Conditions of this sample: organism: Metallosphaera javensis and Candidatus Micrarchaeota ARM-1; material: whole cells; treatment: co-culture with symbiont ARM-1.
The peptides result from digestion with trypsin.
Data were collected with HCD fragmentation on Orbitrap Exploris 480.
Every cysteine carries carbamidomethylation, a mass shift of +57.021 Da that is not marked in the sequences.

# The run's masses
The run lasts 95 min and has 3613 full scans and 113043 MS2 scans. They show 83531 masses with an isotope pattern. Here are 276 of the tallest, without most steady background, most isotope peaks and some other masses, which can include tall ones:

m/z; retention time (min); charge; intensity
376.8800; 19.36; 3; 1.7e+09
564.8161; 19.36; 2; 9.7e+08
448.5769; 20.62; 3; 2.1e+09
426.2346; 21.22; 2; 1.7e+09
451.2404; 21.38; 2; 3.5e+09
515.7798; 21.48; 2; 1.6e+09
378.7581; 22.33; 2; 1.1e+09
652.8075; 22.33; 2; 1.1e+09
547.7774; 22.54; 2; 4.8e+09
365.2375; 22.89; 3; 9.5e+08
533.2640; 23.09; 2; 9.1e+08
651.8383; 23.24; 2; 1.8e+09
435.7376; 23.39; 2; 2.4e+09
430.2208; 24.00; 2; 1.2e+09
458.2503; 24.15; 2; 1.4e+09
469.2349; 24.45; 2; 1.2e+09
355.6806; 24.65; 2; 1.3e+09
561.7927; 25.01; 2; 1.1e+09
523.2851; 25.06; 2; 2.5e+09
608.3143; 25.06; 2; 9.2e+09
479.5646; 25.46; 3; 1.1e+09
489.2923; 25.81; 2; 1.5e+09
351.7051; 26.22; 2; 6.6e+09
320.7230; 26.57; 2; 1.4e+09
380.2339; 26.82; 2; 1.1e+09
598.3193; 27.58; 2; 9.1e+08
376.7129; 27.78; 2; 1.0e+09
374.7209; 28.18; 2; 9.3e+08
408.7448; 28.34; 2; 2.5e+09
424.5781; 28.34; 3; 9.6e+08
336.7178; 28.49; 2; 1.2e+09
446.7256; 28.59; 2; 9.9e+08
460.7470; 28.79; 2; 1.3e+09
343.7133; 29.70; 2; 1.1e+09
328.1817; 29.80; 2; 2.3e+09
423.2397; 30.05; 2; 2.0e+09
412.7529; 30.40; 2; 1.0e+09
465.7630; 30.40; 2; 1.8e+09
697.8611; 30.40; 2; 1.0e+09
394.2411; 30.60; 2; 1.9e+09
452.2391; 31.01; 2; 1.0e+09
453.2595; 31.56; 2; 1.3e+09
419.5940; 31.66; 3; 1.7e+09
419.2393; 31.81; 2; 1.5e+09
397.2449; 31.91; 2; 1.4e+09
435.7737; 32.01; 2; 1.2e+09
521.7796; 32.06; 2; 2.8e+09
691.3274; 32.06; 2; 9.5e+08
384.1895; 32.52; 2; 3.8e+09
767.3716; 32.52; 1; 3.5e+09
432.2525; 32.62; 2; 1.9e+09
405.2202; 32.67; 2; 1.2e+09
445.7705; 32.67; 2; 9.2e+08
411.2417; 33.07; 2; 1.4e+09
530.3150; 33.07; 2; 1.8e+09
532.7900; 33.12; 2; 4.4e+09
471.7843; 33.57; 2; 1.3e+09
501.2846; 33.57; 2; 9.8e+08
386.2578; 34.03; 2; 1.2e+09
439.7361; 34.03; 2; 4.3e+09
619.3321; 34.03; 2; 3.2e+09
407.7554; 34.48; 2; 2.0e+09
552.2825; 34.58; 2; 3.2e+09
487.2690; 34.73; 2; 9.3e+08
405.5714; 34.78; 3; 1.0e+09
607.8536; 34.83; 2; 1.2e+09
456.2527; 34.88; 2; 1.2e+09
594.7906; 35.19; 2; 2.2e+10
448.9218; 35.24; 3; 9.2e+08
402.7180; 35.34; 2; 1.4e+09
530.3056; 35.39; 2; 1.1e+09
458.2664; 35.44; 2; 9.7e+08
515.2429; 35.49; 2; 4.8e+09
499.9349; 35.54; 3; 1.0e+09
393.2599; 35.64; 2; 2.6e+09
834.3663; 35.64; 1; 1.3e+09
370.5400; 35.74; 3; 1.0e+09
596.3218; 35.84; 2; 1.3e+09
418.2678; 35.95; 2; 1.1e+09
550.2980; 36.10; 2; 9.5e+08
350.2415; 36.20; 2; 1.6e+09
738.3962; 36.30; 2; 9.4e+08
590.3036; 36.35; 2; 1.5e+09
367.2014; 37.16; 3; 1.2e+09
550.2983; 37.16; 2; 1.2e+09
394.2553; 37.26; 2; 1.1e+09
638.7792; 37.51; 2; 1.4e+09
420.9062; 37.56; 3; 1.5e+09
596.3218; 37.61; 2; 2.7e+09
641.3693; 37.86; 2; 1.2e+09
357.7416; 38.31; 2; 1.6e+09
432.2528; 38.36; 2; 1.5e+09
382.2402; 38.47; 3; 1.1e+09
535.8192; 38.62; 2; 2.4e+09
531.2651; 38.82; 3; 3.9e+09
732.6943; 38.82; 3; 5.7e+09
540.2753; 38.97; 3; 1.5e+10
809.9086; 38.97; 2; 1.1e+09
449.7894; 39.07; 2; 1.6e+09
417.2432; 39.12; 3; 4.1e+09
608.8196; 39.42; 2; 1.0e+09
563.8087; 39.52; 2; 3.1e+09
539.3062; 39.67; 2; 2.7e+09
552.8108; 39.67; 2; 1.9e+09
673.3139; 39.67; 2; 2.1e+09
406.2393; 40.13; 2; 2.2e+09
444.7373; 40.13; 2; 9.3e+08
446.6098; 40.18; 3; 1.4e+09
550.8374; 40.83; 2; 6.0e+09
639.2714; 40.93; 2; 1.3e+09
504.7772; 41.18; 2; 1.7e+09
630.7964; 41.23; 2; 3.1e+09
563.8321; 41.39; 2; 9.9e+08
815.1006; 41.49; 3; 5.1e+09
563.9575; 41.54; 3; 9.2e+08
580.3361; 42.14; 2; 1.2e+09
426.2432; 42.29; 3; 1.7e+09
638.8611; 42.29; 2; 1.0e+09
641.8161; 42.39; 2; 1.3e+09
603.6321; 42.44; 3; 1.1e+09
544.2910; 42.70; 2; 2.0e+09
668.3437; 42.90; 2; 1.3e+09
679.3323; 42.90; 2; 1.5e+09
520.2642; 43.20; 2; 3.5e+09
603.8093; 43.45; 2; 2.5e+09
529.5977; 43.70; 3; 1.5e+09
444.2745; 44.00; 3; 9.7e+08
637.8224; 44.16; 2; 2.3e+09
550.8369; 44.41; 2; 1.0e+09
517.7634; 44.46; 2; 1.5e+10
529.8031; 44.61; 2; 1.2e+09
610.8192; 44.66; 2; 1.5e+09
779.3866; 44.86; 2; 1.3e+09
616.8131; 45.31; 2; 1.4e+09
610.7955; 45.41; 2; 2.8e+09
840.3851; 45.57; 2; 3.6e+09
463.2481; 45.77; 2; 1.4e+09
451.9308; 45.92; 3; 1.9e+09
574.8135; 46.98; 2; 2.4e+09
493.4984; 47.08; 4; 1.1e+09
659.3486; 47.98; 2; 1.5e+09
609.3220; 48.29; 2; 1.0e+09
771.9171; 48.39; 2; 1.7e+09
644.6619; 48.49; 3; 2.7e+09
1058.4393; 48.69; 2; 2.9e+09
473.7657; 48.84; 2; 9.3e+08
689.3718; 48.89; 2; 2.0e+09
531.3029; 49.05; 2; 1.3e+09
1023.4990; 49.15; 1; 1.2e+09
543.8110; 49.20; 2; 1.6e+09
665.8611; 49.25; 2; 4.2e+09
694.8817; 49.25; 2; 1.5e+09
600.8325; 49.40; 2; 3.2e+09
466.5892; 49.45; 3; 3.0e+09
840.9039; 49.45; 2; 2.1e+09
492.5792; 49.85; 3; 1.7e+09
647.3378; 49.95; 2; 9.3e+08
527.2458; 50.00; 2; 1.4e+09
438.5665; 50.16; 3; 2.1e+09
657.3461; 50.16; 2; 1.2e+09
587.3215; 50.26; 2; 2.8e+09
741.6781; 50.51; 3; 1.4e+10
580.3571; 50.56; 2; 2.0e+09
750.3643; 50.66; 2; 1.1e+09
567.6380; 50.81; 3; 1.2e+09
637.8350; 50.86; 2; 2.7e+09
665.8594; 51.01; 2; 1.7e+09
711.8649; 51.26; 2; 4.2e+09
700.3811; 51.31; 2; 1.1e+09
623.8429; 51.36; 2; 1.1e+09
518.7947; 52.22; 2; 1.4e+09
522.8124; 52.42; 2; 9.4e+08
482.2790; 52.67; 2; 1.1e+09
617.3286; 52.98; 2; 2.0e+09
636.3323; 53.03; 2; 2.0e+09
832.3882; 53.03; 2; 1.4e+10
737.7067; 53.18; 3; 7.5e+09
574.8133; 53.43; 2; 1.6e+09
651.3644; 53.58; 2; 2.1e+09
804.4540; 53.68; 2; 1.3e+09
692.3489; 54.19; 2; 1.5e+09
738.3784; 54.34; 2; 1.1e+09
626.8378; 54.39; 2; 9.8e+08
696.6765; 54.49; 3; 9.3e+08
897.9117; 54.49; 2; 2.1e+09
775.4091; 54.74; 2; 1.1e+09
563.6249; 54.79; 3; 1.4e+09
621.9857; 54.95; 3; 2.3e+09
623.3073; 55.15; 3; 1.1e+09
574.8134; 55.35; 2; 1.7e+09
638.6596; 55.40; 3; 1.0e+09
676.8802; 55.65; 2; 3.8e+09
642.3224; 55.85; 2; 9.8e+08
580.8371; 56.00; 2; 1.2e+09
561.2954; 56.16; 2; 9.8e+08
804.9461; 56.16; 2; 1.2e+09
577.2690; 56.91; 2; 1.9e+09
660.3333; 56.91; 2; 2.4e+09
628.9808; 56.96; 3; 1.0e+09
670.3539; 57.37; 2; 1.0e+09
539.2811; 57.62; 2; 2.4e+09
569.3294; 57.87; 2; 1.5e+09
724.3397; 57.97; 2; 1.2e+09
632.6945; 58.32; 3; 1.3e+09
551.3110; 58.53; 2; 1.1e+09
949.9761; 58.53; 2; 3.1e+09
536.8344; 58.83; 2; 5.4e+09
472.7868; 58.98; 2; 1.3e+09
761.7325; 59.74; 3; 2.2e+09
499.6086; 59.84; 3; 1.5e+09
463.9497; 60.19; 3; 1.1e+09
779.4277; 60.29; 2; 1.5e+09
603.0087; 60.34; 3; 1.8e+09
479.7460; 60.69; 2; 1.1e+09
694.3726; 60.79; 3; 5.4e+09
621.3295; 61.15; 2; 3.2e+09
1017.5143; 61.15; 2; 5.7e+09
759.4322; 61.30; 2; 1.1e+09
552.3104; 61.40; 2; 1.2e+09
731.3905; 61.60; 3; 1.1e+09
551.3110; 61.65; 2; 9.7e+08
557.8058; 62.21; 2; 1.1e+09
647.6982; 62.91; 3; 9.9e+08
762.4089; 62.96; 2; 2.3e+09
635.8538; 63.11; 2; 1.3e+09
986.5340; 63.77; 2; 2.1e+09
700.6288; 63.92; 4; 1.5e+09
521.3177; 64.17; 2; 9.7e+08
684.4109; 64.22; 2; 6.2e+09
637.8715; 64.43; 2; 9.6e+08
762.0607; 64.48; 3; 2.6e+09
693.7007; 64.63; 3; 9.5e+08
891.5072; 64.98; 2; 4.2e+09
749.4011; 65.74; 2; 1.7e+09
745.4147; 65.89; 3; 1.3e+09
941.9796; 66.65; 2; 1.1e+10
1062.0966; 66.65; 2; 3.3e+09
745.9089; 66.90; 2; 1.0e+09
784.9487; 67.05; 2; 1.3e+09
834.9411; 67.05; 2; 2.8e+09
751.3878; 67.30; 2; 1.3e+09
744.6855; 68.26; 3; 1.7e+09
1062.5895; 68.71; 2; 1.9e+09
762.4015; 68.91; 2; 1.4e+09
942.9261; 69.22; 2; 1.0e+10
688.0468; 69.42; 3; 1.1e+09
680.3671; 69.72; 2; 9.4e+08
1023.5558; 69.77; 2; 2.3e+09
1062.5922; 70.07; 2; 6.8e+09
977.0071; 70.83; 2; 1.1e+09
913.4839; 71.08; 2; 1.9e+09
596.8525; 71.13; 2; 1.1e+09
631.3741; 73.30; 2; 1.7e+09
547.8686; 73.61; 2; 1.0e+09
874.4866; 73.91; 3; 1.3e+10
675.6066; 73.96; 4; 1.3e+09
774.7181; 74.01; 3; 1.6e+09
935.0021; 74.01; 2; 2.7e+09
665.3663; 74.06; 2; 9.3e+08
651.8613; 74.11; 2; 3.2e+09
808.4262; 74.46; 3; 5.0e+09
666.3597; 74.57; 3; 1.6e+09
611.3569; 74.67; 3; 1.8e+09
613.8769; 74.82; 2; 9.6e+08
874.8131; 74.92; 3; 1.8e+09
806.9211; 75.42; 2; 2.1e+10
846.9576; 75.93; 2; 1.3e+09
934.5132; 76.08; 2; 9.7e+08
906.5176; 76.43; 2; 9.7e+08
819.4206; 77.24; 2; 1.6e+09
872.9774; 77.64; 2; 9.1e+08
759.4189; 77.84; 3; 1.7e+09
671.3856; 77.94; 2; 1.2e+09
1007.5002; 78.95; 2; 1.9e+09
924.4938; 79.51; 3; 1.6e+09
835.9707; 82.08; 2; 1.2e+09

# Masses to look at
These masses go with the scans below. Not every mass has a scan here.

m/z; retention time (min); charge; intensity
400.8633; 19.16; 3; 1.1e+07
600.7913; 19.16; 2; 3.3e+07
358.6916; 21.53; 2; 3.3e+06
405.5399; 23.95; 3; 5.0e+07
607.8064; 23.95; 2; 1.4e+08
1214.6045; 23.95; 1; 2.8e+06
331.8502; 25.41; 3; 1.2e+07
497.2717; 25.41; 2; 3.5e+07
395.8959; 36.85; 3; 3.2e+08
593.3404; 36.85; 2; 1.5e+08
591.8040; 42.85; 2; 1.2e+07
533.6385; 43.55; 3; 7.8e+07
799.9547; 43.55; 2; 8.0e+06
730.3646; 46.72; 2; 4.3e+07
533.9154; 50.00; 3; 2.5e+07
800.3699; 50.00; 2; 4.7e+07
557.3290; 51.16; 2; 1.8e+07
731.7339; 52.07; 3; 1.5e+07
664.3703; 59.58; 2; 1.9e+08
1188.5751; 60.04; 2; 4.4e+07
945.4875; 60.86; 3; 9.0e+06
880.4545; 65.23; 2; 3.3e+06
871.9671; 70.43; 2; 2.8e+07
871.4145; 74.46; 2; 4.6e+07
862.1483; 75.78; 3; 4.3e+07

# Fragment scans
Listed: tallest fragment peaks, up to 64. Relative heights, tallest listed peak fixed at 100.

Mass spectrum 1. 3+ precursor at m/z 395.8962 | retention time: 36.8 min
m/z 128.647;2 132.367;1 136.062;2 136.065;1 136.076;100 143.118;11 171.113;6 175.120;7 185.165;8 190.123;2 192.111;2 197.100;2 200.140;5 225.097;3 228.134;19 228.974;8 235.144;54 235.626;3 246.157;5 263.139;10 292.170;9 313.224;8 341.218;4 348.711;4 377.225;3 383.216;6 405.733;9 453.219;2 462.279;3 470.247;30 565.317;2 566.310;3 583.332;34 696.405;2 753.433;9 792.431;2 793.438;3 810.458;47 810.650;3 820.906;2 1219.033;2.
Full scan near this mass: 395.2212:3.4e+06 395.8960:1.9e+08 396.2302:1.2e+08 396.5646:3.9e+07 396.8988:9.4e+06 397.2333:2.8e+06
Fragment ions:
  175.120 y1
  246.157 y2
  383.216 y3
  192.111 y3++
  470.247 y4
  235.626 y4++
  583.332 y5
  292.170 y5++
  696.405 y6
  348.711 y6++
  753.433 y7
  377.225 y7++
  810.458 y8
  405.733 y8++
  462.279 y9++
  263.139 b2
  453.219 y4-NH3
  565.317 y5-H2O
  566.310 y5-NH3
  793.438 y8-NH3
  235.144 a2
  143.118 internal IG-CO
  171.113 internal IG
  225.097 internal SH
  228.134 internal IGG
  341.218 internal IGGI
  136.076 imm Y
Best match: YVIGGILSHAR
Match confidence: 99%

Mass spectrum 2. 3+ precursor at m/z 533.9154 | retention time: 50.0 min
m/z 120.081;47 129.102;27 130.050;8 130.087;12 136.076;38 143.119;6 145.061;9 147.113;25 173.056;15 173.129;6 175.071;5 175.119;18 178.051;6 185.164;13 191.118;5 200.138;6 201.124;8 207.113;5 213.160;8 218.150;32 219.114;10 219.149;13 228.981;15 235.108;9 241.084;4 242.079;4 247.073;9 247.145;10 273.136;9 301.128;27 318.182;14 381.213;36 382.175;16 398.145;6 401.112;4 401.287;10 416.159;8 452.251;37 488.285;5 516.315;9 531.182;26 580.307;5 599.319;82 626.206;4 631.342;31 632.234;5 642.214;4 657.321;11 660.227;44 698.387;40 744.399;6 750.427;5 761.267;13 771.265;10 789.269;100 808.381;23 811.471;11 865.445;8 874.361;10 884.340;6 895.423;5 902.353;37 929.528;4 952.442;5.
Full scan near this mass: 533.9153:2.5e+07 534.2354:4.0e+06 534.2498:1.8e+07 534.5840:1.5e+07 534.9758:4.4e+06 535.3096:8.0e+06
Fragment ions:
  147.113 y1
  218.150 y2
  381.213 y3
  452.251 y4
  599.319 y5
  698.387 y6
  811.471 y7
  301.128 b2
  416.159 b3
  531.182 b4
  660.227 b5
  789.269 b6
  902.353 b7
  129.102 y1-H2O
  130.087 y1-NH3
  200.138 y2-H2O
  201.124 y2-NH3
  398.145 b3-H2O
  642.214 b5-H2O
  771.265 b6-H2O
  884.340 b7-H2O
  273.136 a2
  632.234 a5
  874.361 a7
  185.164 internal LV-CO
  191.118 internal FA-CO
  207.113 internal AY-CO
  213.160 internal LV
  219.114 internal FA
  219.149 internal VF-CO
  235.108 internal AY
  247.145 internal VF
  318.182 internal VFA
  382.175 internal FAY
  120.081 imm F
  136.076 imm Y
Best match: HYDDEELVFAYAK
Match confidence: 99%

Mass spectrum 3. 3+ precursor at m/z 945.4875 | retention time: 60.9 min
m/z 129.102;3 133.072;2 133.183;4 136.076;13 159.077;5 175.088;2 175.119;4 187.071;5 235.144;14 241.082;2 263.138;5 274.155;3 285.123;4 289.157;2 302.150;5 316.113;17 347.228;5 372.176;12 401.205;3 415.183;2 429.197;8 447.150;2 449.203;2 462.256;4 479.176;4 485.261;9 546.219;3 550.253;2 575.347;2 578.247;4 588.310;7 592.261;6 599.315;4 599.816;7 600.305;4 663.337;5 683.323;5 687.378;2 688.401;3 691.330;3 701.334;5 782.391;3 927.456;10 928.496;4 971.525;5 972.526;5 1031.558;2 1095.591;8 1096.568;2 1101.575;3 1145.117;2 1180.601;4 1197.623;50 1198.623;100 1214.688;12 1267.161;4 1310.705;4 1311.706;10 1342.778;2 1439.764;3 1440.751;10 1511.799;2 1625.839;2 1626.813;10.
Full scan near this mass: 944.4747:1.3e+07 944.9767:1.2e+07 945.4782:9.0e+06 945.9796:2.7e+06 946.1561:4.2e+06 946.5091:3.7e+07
Fragment ions:
  175.119 y1
  1214.688 y12
  1342.778 y13
  1031.558 y21++
  1095.591 y23++
  1145.117 y24++
  1267.161 y26++
  588.310 y5-NH3
  136.076 imm Y
Best match: IWEDVGAATSGGQAFKPTGILAGPYAVR at M+2
Match confidence: 60%

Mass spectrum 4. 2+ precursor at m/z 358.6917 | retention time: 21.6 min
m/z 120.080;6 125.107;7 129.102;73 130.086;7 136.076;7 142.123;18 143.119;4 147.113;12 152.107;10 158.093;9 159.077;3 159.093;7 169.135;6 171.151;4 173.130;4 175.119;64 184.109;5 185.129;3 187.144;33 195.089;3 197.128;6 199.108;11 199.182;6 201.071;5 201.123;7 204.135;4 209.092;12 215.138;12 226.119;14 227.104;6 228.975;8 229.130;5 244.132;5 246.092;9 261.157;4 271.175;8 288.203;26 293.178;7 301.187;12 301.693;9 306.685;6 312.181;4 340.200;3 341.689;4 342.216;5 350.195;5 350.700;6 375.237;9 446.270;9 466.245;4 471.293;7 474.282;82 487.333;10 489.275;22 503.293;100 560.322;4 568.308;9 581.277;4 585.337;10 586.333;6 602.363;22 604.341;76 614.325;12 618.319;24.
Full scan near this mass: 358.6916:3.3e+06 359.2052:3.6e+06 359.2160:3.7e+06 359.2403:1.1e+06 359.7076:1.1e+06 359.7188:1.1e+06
Fragment ions:
  147.113 y1
  204.135 y2
  301.187 y3
  471.293 y5
  585.337 y6
  246.092 b2
  129.102 y1-H2O
  130.086 y1-NH3
  340.200 y4-H2O
  568.308 y6-NH3
Best match: MNLGPGK
Match confidence: 70%

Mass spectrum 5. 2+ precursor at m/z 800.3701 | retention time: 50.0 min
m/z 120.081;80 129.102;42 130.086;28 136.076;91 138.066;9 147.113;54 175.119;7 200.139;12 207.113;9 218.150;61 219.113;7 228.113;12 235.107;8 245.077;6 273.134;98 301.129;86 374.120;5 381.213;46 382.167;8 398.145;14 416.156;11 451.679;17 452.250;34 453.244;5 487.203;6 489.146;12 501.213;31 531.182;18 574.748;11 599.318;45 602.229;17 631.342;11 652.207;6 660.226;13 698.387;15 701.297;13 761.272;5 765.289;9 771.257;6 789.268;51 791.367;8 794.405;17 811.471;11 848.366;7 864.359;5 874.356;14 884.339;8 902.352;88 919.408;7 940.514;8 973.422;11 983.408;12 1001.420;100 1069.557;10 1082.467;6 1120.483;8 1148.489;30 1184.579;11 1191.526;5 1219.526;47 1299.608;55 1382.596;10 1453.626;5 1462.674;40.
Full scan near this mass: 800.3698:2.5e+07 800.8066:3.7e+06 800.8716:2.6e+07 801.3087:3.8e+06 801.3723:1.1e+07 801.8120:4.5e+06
The same neutral mass as scan 2, at another charge and at about the same time. Recurring here: that scan's b7, y1, y2, y3, y4, y5, y6 and y7.
Fragment ions:
  147.113 y1
  218.150 y2
  381.213 y3
  452.250 y4
  599.318 y5
  698.387 y6
  811.471 y7
  940.514 y8
  1069.557 y9
  1184.579 y10
  1299.608 y11
  1462.674 y12
  301.129 b2
  416.156 b3
  531.182 b4
  660.226 b5
  789.268 b6
  902.352 b7
  451.679 b7++
  1001.420 b8
  501.213 b8++
  1148.489 b9
  574.748 b9++
  1219.526 b10
  1382.596 b11
  1453.626 b12
  129.102 y1-H2O
  130.086 y1-NH3
  200.139 y2-H2O
  398.145 b3-H2O
  771.257 b6-H2O
  884.339 b7-H2O
  983.408 b8-H2O
  273.134 a2
  761.272 a6
  874.356 a7
  973.422 a8
  1191.526 a10
  791.367 p-H2O++
  207.113 internal AY-CO
  219.113 internal FA
  235.107 internal AY
  245.077 internal DE
  374.120 internal DEE
  487.203 internal DEEL
  489.146 internal DDEE
  120.081 imm F
  136.076 imm Y
Best match: HYDDEELVFAYAK
Match confidence: 99%

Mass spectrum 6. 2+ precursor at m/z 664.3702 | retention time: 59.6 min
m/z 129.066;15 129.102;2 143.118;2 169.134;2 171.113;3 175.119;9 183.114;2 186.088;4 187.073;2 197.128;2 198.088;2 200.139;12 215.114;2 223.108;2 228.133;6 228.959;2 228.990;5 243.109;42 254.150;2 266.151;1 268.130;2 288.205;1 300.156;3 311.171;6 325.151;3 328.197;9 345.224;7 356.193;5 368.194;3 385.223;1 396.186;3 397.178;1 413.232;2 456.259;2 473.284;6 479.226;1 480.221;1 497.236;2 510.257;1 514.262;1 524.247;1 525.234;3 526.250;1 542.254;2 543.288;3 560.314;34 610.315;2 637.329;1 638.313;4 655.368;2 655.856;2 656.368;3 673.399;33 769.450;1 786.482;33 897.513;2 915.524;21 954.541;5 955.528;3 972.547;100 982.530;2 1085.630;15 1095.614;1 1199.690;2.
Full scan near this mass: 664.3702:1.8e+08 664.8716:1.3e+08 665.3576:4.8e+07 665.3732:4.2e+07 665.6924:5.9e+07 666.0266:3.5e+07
Fragment ions:
  175.119 y1
  288.205 y2
  345.224 y3
  473.284 y4
  560.314 y5
  673.399 y6
  786.482 y7
  915.524 y8
  972.547 y9
  1085.630 y10
  129.066 b2
  243.109 b3
  356.193 b4
  542.254 b6
  328.197 y3-NH3
  456.259 y4-NH3
  543.288 y5-NH3
  656.368 y6-NH3
  769.450 y7-NH3
  897.513 y8-H2O
  954.541 y9-H2O
  955.528 y9-NH3
  396.186 b5-NH3
  524.247 b6-H2O
  525.234 b6-NH3
  637.329 b7-H2O
  638.313 b7-NH3
  215.114 a3
  514.262 a6
  655.368 p-H2O++
  655.856 p-NH3++
  143.118 internal LG-CO
  171.113 internal LG
  186.088 internal AN
  187.073 internal GE
  200.139 internal NL-CO
  228.133 internal NL
  300.156 internal LGE
Best match: GANLGELLSQGIR
Match confidence: 99%

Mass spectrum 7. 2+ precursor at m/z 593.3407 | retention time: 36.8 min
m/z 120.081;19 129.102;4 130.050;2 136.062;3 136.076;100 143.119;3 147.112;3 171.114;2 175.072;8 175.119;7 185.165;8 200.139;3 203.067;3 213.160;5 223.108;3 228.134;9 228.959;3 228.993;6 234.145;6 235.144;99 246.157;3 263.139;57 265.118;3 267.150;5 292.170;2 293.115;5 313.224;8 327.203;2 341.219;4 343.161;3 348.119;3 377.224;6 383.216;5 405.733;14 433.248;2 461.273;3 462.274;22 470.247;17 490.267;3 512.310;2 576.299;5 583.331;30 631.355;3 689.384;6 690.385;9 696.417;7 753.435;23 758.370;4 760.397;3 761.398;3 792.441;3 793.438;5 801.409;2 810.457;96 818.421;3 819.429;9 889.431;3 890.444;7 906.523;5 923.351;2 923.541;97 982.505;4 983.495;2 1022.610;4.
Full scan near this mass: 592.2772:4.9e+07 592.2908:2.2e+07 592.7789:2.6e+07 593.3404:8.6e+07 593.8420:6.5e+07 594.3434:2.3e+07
Same neutral mass as scan 1, at another charge and at about the same time. Recurring here: scan 1's y5, y5++, y6, y7, y7++, y8, y8++ and y9++.
Fragment ions:
  175.119 y1
  246.157 y2
  383.216 y3
  470.247 y4
  583.331 y5
  292.170 y5++
  696.417 y6
  753.435 y7
  377.224 y7++
  810.457 y8
  405.733 y8++
  923.541 y9
  462.274 y9++
  1022.610 y10
  263.139 b2
  433.248 b4
  490.267 b5
  792.441 y8-H2O
  793.438 y8-NH3
  906.523 y9-NH3
  235.144 a2
  143.119 internal IG-CO
  171.114 internal IG
  185.165 internal VI-CO
  213.160 internal VI
  228.134 internal IGG
  327.203 internal VIGG
  341.219 internal IGGI
  136.076 imm Y
Best match: YVIGGILSHAR
Match confidence: 99%

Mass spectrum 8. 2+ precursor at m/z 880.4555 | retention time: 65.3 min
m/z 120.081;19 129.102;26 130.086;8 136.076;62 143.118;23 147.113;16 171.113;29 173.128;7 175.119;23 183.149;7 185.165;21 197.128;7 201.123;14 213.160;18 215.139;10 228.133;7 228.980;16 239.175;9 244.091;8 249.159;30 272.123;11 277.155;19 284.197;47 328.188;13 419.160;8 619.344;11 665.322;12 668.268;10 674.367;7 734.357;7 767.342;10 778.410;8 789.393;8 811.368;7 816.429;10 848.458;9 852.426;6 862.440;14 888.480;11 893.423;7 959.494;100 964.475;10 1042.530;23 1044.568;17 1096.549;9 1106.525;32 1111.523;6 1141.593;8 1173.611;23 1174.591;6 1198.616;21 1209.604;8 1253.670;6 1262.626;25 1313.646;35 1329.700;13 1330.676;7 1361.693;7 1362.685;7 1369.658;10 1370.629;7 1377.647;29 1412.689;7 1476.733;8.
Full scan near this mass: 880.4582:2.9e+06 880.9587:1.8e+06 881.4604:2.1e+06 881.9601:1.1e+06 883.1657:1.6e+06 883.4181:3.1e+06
Fragment ions:
  175.119 y1
  619.344 y5
  862.440 y7
  959.494 y8
  1106.525 y9
  1262.626 y11
  1377.647 y12
  1476.733 y13
  171.113 b2
  284.197 b3
  1042.530 y9-CH4SO
  1141.593 y10-CH4SO
  1198.616 y11-CH4SO
  1313.646 y12-CH4SO
  143.118 a2
  848.458 p-CH4SO++
  272.123 internal VN[Deamidated]G
  328.188 internal LVN[Deamidated]
  419.160 internal N[Deamidated]GVM[Oxidation]
Best match: GILVN[Deamidated]GVM[Oxidation]PGWTLTER
Match confidence: 99%

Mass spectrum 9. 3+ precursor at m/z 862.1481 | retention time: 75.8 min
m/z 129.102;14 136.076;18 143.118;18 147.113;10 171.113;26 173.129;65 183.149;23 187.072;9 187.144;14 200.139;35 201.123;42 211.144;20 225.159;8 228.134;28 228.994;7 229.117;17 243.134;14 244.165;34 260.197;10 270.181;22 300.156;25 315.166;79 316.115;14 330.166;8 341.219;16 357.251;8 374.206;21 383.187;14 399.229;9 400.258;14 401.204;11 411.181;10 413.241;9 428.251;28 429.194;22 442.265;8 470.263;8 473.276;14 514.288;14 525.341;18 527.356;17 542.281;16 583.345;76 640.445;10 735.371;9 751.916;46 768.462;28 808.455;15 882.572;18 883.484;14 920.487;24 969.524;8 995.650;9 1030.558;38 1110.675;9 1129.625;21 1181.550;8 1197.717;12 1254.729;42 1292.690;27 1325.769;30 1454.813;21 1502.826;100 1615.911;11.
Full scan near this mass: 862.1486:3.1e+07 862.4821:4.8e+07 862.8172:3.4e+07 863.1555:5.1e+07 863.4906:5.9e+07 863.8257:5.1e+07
Fragment ions:
  147.113 y1
  260.197 y2
  583.345 y5
  768.462 y7
  883.484 y8
  1030.558 y9
  1129.625 y10
  1292.690 y11
  1502.826 y13
  751.916 y13++
  1615.911 y14
  808.455 y14++
  201.123 b2
  315.166 b3
  428.251 b4
  969.524 b9
  129.102 y1-H2O
  173.129 a2
  400.258 a4
  143.118 internal GI-CO
  171.113 internal GI
  183.149 internal IP-CO
  187.072 internal EG
  200.139 internal NL-CO
  211.144 internal IP
  228.134 internal NL
  243.134 internal LE
  300.156 internal EGI
  316.115 internal EEG
  341.219 internal NLL
  374.206 internal PIY
  413.241 internal EGII
  470.263 internal NLLE
  473.276 internal PIYV
  735.371 internal PIYVFD
  136.076 imm Y
Best match: TVNLLEEGIIPIYVFDGKPPELK
Match confidence: 99%

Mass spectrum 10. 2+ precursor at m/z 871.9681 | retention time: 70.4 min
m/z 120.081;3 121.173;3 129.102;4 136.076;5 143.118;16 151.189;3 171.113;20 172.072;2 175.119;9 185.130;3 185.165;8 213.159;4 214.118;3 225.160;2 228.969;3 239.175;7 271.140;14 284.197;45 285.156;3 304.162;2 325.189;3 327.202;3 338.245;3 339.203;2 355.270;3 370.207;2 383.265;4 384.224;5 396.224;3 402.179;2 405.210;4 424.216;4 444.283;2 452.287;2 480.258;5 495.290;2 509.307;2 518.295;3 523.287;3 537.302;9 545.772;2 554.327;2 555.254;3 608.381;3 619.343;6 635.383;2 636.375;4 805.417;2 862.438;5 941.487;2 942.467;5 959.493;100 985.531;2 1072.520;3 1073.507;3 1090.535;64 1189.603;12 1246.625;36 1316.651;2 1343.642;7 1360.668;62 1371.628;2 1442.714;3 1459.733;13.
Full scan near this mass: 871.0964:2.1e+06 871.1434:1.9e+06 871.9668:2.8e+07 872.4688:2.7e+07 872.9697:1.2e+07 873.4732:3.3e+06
Relative to scan 8, this peptide measures about 16.97 Da lighter. The peaks in common include scan 8's b2, b3, y1, y5, y7 and y8. Moved by the same mass: scan 8's y12 to 1360.668, y13 to 1459.733.
Fragment ions:
  175.119 y1
  304.162 y2
  405.210 y3
  518.295 y4
  619.343 y5
  805.417 y6
  862.438 y7
  959.493 y8
  1090.535 y9
  545.772 y9++
  1189.603 y10
  1246.625 y11
  1360.668 y12
  1459.733 y13
  171.113 b2
  284.197 b3
  383.265 b4
  554.327 b6
  941.487 y8-H2O
  942.467 y8-NH3
  1072.520 y9-H2O
  1073.507 y9-NH3
  1343.642 y12-NH3
  1442.714 y13-NH3
  537.302 b6-NH3
  635.383 b7-H2O
  636.375 b7-NH3
  143.118 a2
  355.270 a4
  172.072 internal NG
  185.165 internal LV-CO
  213.159 internal LV
  214.118 internal VN
  271.140 internal VNG
  327.202 internal LVN
  370.207 internal VNGV
  384.224 internal LVNG
  402.179 internal NGVM
Best match: GILVNGVMPGWTLTER
Match confidence: 99%

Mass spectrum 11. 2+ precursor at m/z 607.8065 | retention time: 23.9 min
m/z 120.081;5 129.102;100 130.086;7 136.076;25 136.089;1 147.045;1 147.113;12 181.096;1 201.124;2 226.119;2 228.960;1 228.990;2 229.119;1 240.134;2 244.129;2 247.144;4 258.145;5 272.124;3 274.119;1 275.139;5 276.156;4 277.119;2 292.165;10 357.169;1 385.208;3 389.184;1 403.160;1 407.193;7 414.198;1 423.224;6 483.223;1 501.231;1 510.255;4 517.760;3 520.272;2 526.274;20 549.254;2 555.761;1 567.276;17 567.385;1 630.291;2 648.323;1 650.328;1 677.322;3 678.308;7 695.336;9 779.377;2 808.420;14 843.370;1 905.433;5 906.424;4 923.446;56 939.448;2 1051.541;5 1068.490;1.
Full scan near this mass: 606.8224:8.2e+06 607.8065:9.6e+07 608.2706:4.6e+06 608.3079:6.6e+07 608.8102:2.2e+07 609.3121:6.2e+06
Fragment ions:
  147.113 y1
  276.156 y2
  423.224 y3
  510.255 y4
  567.276 y5
  695.336 y6
  808.420 y7
  923.446 y8
  1051.541 y9
  526.274 y9++
  292.165 b2
  407.193 b3
  520.272 b4
  939.448 b8
  1068.490 b9
  129.102 y1-H2O
  130.086 y1-NH3
  258.145 y2-H2O
  677.322 y6-H2O
  678.308 y6-NH3
  905.433 y8-H2O
  906.424 y8-NH3
  517.760 y9-NH3++
  275.139 b2-NH3
  389.184 b3-H2O
  201.124 internal DL-CO
  229.119 internal DL
  244.129 internal KD
  277.119 internal FE
  414.198 internal DLQG
  120.081 imm F
  136.076 imm Y
Best match: YKDLQGSFEK
Match confidence: 99%

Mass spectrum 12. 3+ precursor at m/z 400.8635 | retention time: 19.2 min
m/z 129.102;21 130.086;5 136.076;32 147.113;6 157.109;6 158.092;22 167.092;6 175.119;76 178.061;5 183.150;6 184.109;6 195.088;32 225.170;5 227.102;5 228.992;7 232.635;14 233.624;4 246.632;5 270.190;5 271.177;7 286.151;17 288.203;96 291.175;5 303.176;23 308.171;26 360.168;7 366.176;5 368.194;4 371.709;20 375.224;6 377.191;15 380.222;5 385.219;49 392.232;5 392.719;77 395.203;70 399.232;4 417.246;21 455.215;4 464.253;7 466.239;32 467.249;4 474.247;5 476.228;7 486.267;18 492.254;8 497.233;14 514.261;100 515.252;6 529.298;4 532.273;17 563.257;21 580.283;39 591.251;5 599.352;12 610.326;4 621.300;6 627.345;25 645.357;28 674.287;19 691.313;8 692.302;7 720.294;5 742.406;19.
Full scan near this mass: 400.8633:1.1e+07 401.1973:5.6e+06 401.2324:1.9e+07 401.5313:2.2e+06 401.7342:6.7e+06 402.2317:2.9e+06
Fragment ions:
  175.119 y1
  303.176 y2
  466.239 y3
  233.624 y3++
  580.283 y4
  195.088 b2
  308.171 b3
  395.203 b4
  492.254 b5
  246.632 b5++
  621.300 b6
  157.109 y1-H2O
  158.092 y1-NH3
  286.151 y2-NH3
  563.257 y4-NH3
  691.313 y5-H2O
  692.302 y5-NH3
  377.191 b4-H2O
  474.247 b5-H2O
  167.092 a2
  136.076 imm Y
Best match: GHLSPENYQR
Match confidence: 99%

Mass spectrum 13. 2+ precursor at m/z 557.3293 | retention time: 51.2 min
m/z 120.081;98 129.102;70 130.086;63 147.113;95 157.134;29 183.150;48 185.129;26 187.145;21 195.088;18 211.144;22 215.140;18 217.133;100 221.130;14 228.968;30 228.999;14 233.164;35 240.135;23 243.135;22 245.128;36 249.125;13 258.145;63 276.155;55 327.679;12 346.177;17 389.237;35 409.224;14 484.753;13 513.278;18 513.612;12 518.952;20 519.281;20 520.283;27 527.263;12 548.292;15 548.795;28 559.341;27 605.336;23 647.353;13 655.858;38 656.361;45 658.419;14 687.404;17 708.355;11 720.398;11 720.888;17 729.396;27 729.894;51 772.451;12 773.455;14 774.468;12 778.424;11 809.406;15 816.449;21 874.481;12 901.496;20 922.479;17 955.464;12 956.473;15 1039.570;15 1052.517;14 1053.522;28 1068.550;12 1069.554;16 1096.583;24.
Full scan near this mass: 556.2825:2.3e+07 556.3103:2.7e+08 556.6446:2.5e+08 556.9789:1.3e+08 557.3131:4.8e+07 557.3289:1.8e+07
Fragment ions:
  147.113 y1
  687.404 y7
  816.449 y8
  185.129 b2
  129.102 y1-H2O
  130.086 y1-NH3
  258.145 y3-NH3
  243.135 y5-H2O++
  157.134 a2
Best match: LAIEALEVAGK
Match confidence: 80%

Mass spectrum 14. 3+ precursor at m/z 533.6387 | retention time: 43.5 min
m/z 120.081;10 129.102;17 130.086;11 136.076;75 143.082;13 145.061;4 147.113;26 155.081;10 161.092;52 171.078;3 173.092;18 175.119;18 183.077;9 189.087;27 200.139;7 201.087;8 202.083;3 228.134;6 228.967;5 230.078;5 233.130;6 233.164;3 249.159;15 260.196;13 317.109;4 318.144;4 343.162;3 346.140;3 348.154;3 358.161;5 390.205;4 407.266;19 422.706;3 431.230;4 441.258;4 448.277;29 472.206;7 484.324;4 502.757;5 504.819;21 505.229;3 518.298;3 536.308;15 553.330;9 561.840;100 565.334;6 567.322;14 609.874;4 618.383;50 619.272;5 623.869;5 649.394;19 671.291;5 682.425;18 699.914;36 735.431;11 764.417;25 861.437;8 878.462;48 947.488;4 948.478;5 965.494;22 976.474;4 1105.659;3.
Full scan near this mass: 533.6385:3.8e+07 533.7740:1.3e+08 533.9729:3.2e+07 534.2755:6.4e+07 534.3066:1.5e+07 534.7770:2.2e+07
Fragment ions:
  175.119 y1
  484.324 y4
  682.425 y6
  448.277 y8++
  504.819 y9++
  561.840 y10++
  618.383 y11++
  699.914 y12++
  735.431 y13++
  201.087 b2
  553.330 y10-NH3++
  609.874 y11-NH3++
  183.077 b2-H2O
  346.140 b3-H2O
  173.092 a2
  200.139 internal IN-CO
  228.134 internal IN
  441.258 internal NIGR
  136.076 imm Y
Best match: EAYINIGRPTPLVR
Match confidence: 99%
Probably mixed in: TSNDLEFLK (2+, m/z 533.77): y1 147.113, b2 189.087, y2 260.196, y3 407.266, y4 536.308, y5 649.394, y6 764.417, y7 878.462, y8 965.494

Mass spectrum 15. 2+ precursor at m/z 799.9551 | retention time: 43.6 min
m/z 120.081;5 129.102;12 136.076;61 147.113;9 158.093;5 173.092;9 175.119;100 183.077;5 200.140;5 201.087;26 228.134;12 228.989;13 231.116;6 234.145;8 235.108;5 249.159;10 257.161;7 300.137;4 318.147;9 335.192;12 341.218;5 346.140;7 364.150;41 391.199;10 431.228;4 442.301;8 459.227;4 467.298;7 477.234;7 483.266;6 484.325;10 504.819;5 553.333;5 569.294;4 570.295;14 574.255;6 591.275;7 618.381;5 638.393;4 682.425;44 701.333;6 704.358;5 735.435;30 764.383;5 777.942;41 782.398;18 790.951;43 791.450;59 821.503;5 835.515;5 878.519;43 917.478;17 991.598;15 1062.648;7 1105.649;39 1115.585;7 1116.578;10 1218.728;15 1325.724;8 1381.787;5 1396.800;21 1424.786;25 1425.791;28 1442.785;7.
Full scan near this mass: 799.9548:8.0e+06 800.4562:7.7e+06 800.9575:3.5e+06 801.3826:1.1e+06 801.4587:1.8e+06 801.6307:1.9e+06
Same neutral mass as scan 14, at another charge and at about the same time. Recurring here: that scan's b2, y1, y4, y6, y9++, y11++ and y13++.
Fragment ions:
  175.119 y1
  484.325 y4
  682.425 y6
  504.819 y9++
  618.381 y11++
  735.435 y13++
  201.087 b2
  364.150 b3
  477.234 b4
  591.275 b5
  704.358 b6
  917.478 b8
  1115.585 b10
  1325.724 b12
  1424.786 b13
  158.093 y1-NH3
  257.161 y2-NH3
  467.298 y4-NH3
  821.503 y7-NH3
  878.519 y8-NH3
  991.598 y9-NH3
  1105.649 y10-NH3
  553.333 y10-NH3++
  1218.728 y11-NH3
  1381.787 y12-NH3
  183.077 b2-H2O
  346.140 b3-H2O
  459.227 b4-H2O
  574.255 b5-NH3
  173.092 a2
  1396.800 a13
  790.951 p-H2O++
  791.450 p-NH3++
  200.140 internal IN-CO
  228.134 internal IN
  235.108 internal AY
  341.218 internal INI
  391.199 internal YIN
  136.076 imm Y
  1425.791 b13 M+1
Best match: EAYINIGRPTPLVR
Match confidence: 99%

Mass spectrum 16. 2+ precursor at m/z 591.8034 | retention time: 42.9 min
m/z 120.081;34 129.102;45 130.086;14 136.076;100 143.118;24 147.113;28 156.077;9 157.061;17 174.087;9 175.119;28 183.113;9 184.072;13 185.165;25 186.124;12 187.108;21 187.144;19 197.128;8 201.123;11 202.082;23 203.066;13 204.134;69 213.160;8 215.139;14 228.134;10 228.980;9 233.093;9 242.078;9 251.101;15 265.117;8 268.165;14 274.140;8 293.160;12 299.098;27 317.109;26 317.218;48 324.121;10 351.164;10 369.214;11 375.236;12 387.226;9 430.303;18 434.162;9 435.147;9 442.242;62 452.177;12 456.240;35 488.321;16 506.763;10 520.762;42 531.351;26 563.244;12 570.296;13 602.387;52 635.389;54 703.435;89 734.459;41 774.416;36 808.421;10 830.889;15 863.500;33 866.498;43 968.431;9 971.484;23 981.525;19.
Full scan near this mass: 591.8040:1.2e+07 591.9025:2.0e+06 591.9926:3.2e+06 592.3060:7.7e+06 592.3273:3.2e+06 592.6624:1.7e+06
Fragment ions:
  147.113 y1
  204.134 y2
  317.218 y3
  430.303 y4
  531.351 y5
  602.387 y6
  703.435 y7
  866.498 y8
  981.525 y9
  202.082 b3
  317.109 b4
  129.102 y1-H2O
  130.086 y1-NH3
  186.124 y2-H2O
  187.108 y2-NH3
  184.072 b3-H2O
  299.098 b4-H2O
  174.087 a3
  187.144 internal TL-CO
  197.128 internal TL-H2O
  203.066 internal SD
  215.139 internal TL
  265.117 internal YT
  274.140 internal TAT
  387.226 internal TATL
  136.076 imm Y
Best match: GGSDYTATLLGK
Match confidence: 99%

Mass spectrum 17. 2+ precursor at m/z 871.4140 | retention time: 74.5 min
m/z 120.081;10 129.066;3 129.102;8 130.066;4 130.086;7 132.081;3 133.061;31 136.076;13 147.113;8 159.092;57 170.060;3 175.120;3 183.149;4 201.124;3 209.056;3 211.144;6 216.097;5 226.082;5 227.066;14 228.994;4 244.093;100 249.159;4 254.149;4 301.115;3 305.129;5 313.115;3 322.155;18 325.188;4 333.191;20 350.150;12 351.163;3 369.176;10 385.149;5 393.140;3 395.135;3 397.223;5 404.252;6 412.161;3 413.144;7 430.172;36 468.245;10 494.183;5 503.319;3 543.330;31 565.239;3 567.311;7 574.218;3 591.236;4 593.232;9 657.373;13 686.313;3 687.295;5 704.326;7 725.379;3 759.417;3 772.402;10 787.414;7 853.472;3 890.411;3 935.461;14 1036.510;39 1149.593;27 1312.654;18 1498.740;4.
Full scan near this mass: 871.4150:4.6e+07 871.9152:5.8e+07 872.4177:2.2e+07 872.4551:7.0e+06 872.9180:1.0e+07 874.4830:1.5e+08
Fragment ions:
  147.113 y1
  333.191 y2
  543.330 y4
  657.373 y5
  772.402 y6
  935.461 y7
  1036.510 y8
  1149.593 y9
  1312.654 y10
  1498.740 y11
  244.093 b2
  430.172 b3
  593.232 b4
  129.102 y1-H2O
  130.086 y1-NH3
  226.082 b2-H2O
  227.066 b2-NH3
  412.161 b3-H2O
  413.144 b3-NH3
  216.097 a2
  565.239 a4
  183.149 internal PL-CO
  211.144 internal PL
  322.155 internal WY-CO
  325.188 internal NPL
  350.150 internal WY
  393.140 internal YDN
  397.223 internal PLW
  136.076 imm Y
  159.092 imm W
Best match: DQWYITYDNPLWK
Match confidence: 99%

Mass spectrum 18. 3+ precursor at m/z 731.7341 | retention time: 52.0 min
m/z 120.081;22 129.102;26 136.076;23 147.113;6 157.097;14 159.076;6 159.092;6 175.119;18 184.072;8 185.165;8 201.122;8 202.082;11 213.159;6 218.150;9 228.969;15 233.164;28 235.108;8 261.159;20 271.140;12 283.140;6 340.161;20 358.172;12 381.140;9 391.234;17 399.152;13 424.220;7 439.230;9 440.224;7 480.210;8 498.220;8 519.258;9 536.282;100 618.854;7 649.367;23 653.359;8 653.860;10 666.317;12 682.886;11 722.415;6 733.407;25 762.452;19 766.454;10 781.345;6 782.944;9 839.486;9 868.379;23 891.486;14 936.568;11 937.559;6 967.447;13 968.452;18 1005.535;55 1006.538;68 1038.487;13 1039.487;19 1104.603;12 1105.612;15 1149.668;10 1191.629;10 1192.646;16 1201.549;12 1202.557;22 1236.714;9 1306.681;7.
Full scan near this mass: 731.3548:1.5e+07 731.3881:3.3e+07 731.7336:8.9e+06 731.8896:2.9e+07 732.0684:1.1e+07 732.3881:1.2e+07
Fragment ions:
  147.113 y1
  218.150 y2
  766.454 y7
  936.568 y9
  1149.668 y12
  1236.714 y13
  618.854 y13++
  682.886 y15++
  733.407 y16++
  782.944 y17++
  839.486 y18++
  129.102 y1-H2O
  201.122 y2-NH3
  399.152 b4-H2O
  498.220 b5-H2O
  159.076 a2
Best match: EGETVLVTGASGGVGIHALQVAK
Match confidence: 90%

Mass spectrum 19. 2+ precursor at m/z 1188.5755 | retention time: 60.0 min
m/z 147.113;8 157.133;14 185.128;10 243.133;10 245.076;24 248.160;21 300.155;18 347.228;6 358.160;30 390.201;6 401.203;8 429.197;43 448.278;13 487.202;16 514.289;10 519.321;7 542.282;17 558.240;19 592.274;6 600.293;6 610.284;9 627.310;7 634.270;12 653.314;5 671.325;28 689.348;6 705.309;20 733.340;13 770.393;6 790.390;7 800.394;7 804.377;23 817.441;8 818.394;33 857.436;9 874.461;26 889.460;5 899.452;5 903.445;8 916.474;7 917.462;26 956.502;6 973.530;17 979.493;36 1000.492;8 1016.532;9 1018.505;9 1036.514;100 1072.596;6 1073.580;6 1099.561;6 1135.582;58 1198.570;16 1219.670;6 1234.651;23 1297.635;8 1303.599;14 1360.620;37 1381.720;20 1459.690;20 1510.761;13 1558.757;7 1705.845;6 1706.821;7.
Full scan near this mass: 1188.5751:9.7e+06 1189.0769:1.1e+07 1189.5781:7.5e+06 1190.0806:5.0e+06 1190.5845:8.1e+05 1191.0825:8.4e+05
Fragment ions: -
Best match: no peptide assigned

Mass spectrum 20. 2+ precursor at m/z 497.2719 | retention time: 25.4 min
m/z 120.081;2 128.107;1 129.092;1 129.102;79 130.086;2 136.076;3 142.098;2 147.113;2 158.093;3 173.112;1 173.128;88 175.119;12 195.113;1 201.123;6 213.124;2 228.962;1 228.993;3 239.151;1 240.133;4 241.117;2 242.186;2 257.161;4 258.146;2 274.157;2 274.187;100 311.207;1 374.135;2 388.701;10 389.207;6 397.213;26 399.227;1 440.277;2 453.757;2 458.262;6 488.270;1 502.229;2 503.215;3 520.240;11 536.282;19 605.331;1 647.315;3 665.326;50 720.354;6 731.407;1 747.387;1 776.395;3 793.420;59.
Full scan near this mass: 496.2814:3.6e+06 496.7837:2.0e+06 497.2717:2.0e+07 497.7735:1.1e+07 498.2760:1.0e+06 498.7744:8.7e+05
Fragment ions:
  175.119 y1
  274.187 y2
  536.282 y4
  665.326 y5
  793.420 y6
  397.213 y6++
  453.757 y7++
  201.123 b2
  458.262 b4
  605.331 b5
  720.354 b6
  158.093 y1-NH3
  257.161 y2-NH3
  647.315 y5-H2O
  776.395 y6-NH3
  388.701 y6-NH3++
  311.207 b3-H2O
  173.128 a2
  488.270 p-H2O++
  240.133 internal KE-H2O
  242.186 internal IK
  258.146 internal KE
  520.240 internal KEFD
  120.081 imm F
Best match: SIKEFDVR
Match confidence: 99%

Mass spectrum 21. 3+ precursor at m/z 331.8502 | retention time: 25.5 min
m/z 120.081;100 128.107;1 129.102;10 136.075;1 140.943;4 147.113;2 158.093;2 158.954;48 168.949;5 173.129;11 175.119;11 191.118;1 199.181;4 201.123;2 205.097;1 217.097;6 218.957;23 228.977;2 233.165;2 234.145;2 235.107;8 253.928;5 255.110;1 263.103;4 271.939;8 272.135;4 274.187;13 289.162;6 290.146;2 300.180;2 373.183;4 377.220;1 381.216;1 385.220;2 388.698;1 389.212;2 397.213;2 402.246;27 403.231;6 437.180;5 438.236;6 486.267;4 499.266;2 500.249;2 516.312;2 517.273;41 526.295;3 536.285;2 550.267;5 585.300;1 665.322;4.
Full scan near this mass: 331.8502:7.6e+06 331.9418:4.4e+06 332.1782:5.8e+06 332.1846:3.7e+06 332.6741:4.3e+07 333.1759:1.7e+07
Same neutral mass as scan 20, in a different charge state and at about the same time. Shared peaks include that scan's b2, y1, y2, y4, y5 and y6++.
Fragment ions:
  175.119 y1
  274.187 y2
  389.212 y3
  536.285 y4
  665.322 y5
  397.213 y6++
  201.123 b2
  158.093 y1-NH3
  388.698 y6-NH3++
  173.129 a2
  120.081 imm F
Best match: SIKEFDVR
Match confidence: 99%

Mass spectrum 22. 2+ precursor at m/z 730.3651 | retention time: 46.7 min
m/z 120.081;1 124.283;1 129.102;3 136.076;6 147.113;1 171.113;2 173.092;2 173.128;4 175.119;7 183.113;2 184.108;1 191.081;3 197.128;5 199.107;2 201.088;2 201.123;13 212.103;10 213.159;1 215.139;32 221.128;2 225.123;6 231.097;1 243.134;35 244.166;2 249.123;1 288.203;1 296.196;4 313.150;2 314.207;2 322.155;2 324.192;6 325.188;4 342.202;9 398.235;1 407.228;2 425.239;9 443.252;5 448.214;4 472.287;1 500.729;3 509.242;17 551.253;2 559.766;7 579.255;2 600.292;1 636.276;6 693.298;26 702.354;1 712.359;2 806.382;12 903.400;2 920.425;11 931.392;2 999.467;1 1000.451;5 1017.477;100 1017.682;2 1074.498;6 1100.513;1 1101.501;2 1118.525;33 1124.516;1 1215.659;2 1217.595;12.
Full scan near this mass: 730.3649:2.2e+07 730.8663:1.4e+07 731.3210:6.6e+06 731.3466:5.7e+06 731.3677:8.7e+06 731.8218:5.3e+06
Fragment ions:
  175.119 y1
  448.214 y4
  579.255 y5
  636.276 y6
  693.298 y7
  806.382 y8
  920.425 y9
  1017.477 y10
  509.242 y10++
  1118.525 y11
  559.766 y11++
  1217.595 y12
  243.134 b2
  342.202 b3
  443.252 b4
  903.400 y9-NH3
  999.467 y10-H2O
  1000.451 y10-NH3
  500.729 y10-NH3++
  1100.513 y11-H2O
  1101.501 y11-NH3
  551.253 y11-NH3++
  600.292 y12-H2O++
  225.123 b2-H2O
  324.192 b3-H2O
  425.239 b4-H2O
  215.139 a2
  314.207 a3
  171.113 internal LG
  173.128 internal VT-CO
  183.113 internal VT-H2O
  184.108 internal PN-CO
  199.107 internal TP
  201.123 internal VT
  212.103 internal PN
  213.159 internal LV
  313.150 internal TPN
  325.188 internal PNL
Best match: ELVTPNLGGMGSER
Match confidence: 99%

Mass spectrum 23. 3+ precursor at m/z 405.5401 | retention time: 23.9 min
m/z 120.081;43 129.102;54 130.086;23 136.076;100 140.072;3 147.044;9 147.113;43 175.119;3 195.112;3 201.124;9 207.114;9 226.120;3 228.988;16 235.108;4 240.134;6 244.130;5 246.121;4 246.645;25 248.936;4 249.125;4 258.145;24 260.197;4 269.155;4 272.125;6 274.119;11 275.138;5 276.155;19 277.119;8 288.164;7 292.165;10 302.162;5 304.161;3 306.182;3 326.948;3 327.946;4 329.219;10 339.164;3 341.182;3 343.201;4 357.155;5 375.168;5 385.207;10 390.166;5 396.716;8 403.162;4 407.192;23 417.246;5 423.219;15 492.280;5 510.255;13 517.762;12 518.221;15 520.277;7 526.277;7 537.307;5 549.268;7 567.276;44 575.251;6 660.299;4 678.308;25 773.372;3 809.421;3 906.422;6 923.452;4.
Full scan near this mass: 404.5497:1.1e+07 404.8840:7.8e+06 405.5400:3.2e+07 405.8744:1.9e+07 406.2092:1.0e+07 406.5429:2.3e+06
Same neutral mass as scan 11, at another charge and at about the same time. Recurring here: that scan's b4, y1, y2, y3, y4, y5, y8 and y9++.
Fragment ions:
  147.113 y1
  276.155 y2
  423.219 y3
  510.255 y4
  567.276 y5
  923.452 y8
  526.277 y9++
  292.165 b2
  407.192 b3
  520.277 b4
  129.102 y1-H2O
  130.086 y1-NH3
  258.145 y2-H2O
  549.268 y5-H2O
  678.308 y6-NH3
  339.164 y6-H2O++
  906.422 y8-NH3
  517.762 y9-NH3++
  275.138 b2-NH3
  390.166 b3-NH3
  492.280 a4
  207.114 internal SF-CO
  235.108 internal SF
  244.130 internal KD
  249.125 internal FE-CO
  277.119 internal FE
  120.081 imm F
  136.076 imm Y
Best match: YKDLQGSFEK
Match confidence: 99%

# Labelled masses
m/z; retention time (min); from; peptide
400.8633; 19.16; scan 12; GHLSPENYQR
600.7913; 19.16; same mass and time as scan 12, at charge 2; GHLSPENYQR
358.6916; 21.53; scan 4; MNLGPGK (uncertain)
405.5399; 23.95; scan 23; YKDLQGSFEK
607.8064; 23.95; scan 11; YKDLQGSFEK
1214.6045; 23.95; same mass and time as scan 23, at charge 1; YKDLQGSFEK
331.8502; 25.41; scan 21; SIKEFDVR
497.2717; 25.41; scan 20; SIKEFDVR
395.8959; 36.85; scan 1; YVIGGILSHAR
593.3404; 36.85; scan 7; YVIGGILSHAR
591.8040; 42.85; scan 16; GGSDYTATLLGK
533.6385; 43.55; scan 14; EAYINIGRPTPLVR
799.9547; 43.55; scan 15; EAYINIGRPTPLVR
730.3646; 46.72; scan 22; ELVTPNLGGMGSER
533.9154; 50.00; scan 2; HYDDEELVFAYAK
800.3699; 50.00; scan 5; HYDDEELVFAYAK
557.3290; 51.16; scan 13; LAIEALEVAGK (uncertain)
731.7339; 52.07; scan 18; EGETVLVTGASGGVGIHALQVAK
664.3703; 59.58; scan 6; GANLGELLSQGIR
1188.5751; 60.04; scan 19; not assigned
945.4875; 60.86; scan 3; IWEDVGAATSGGQAFKPTGILAGPYAVR at M+2 (uncertain)
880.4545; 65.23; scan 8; GILVN[Deamidated]GVM[Oxidation]PGWTLTER
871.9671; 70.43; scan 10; GILVNGVMPGWTLTER
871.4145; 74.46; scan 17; DQWYITYDNPLWK
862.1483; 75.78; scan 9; TVNLLEEGIIPIYVFDGKPPELK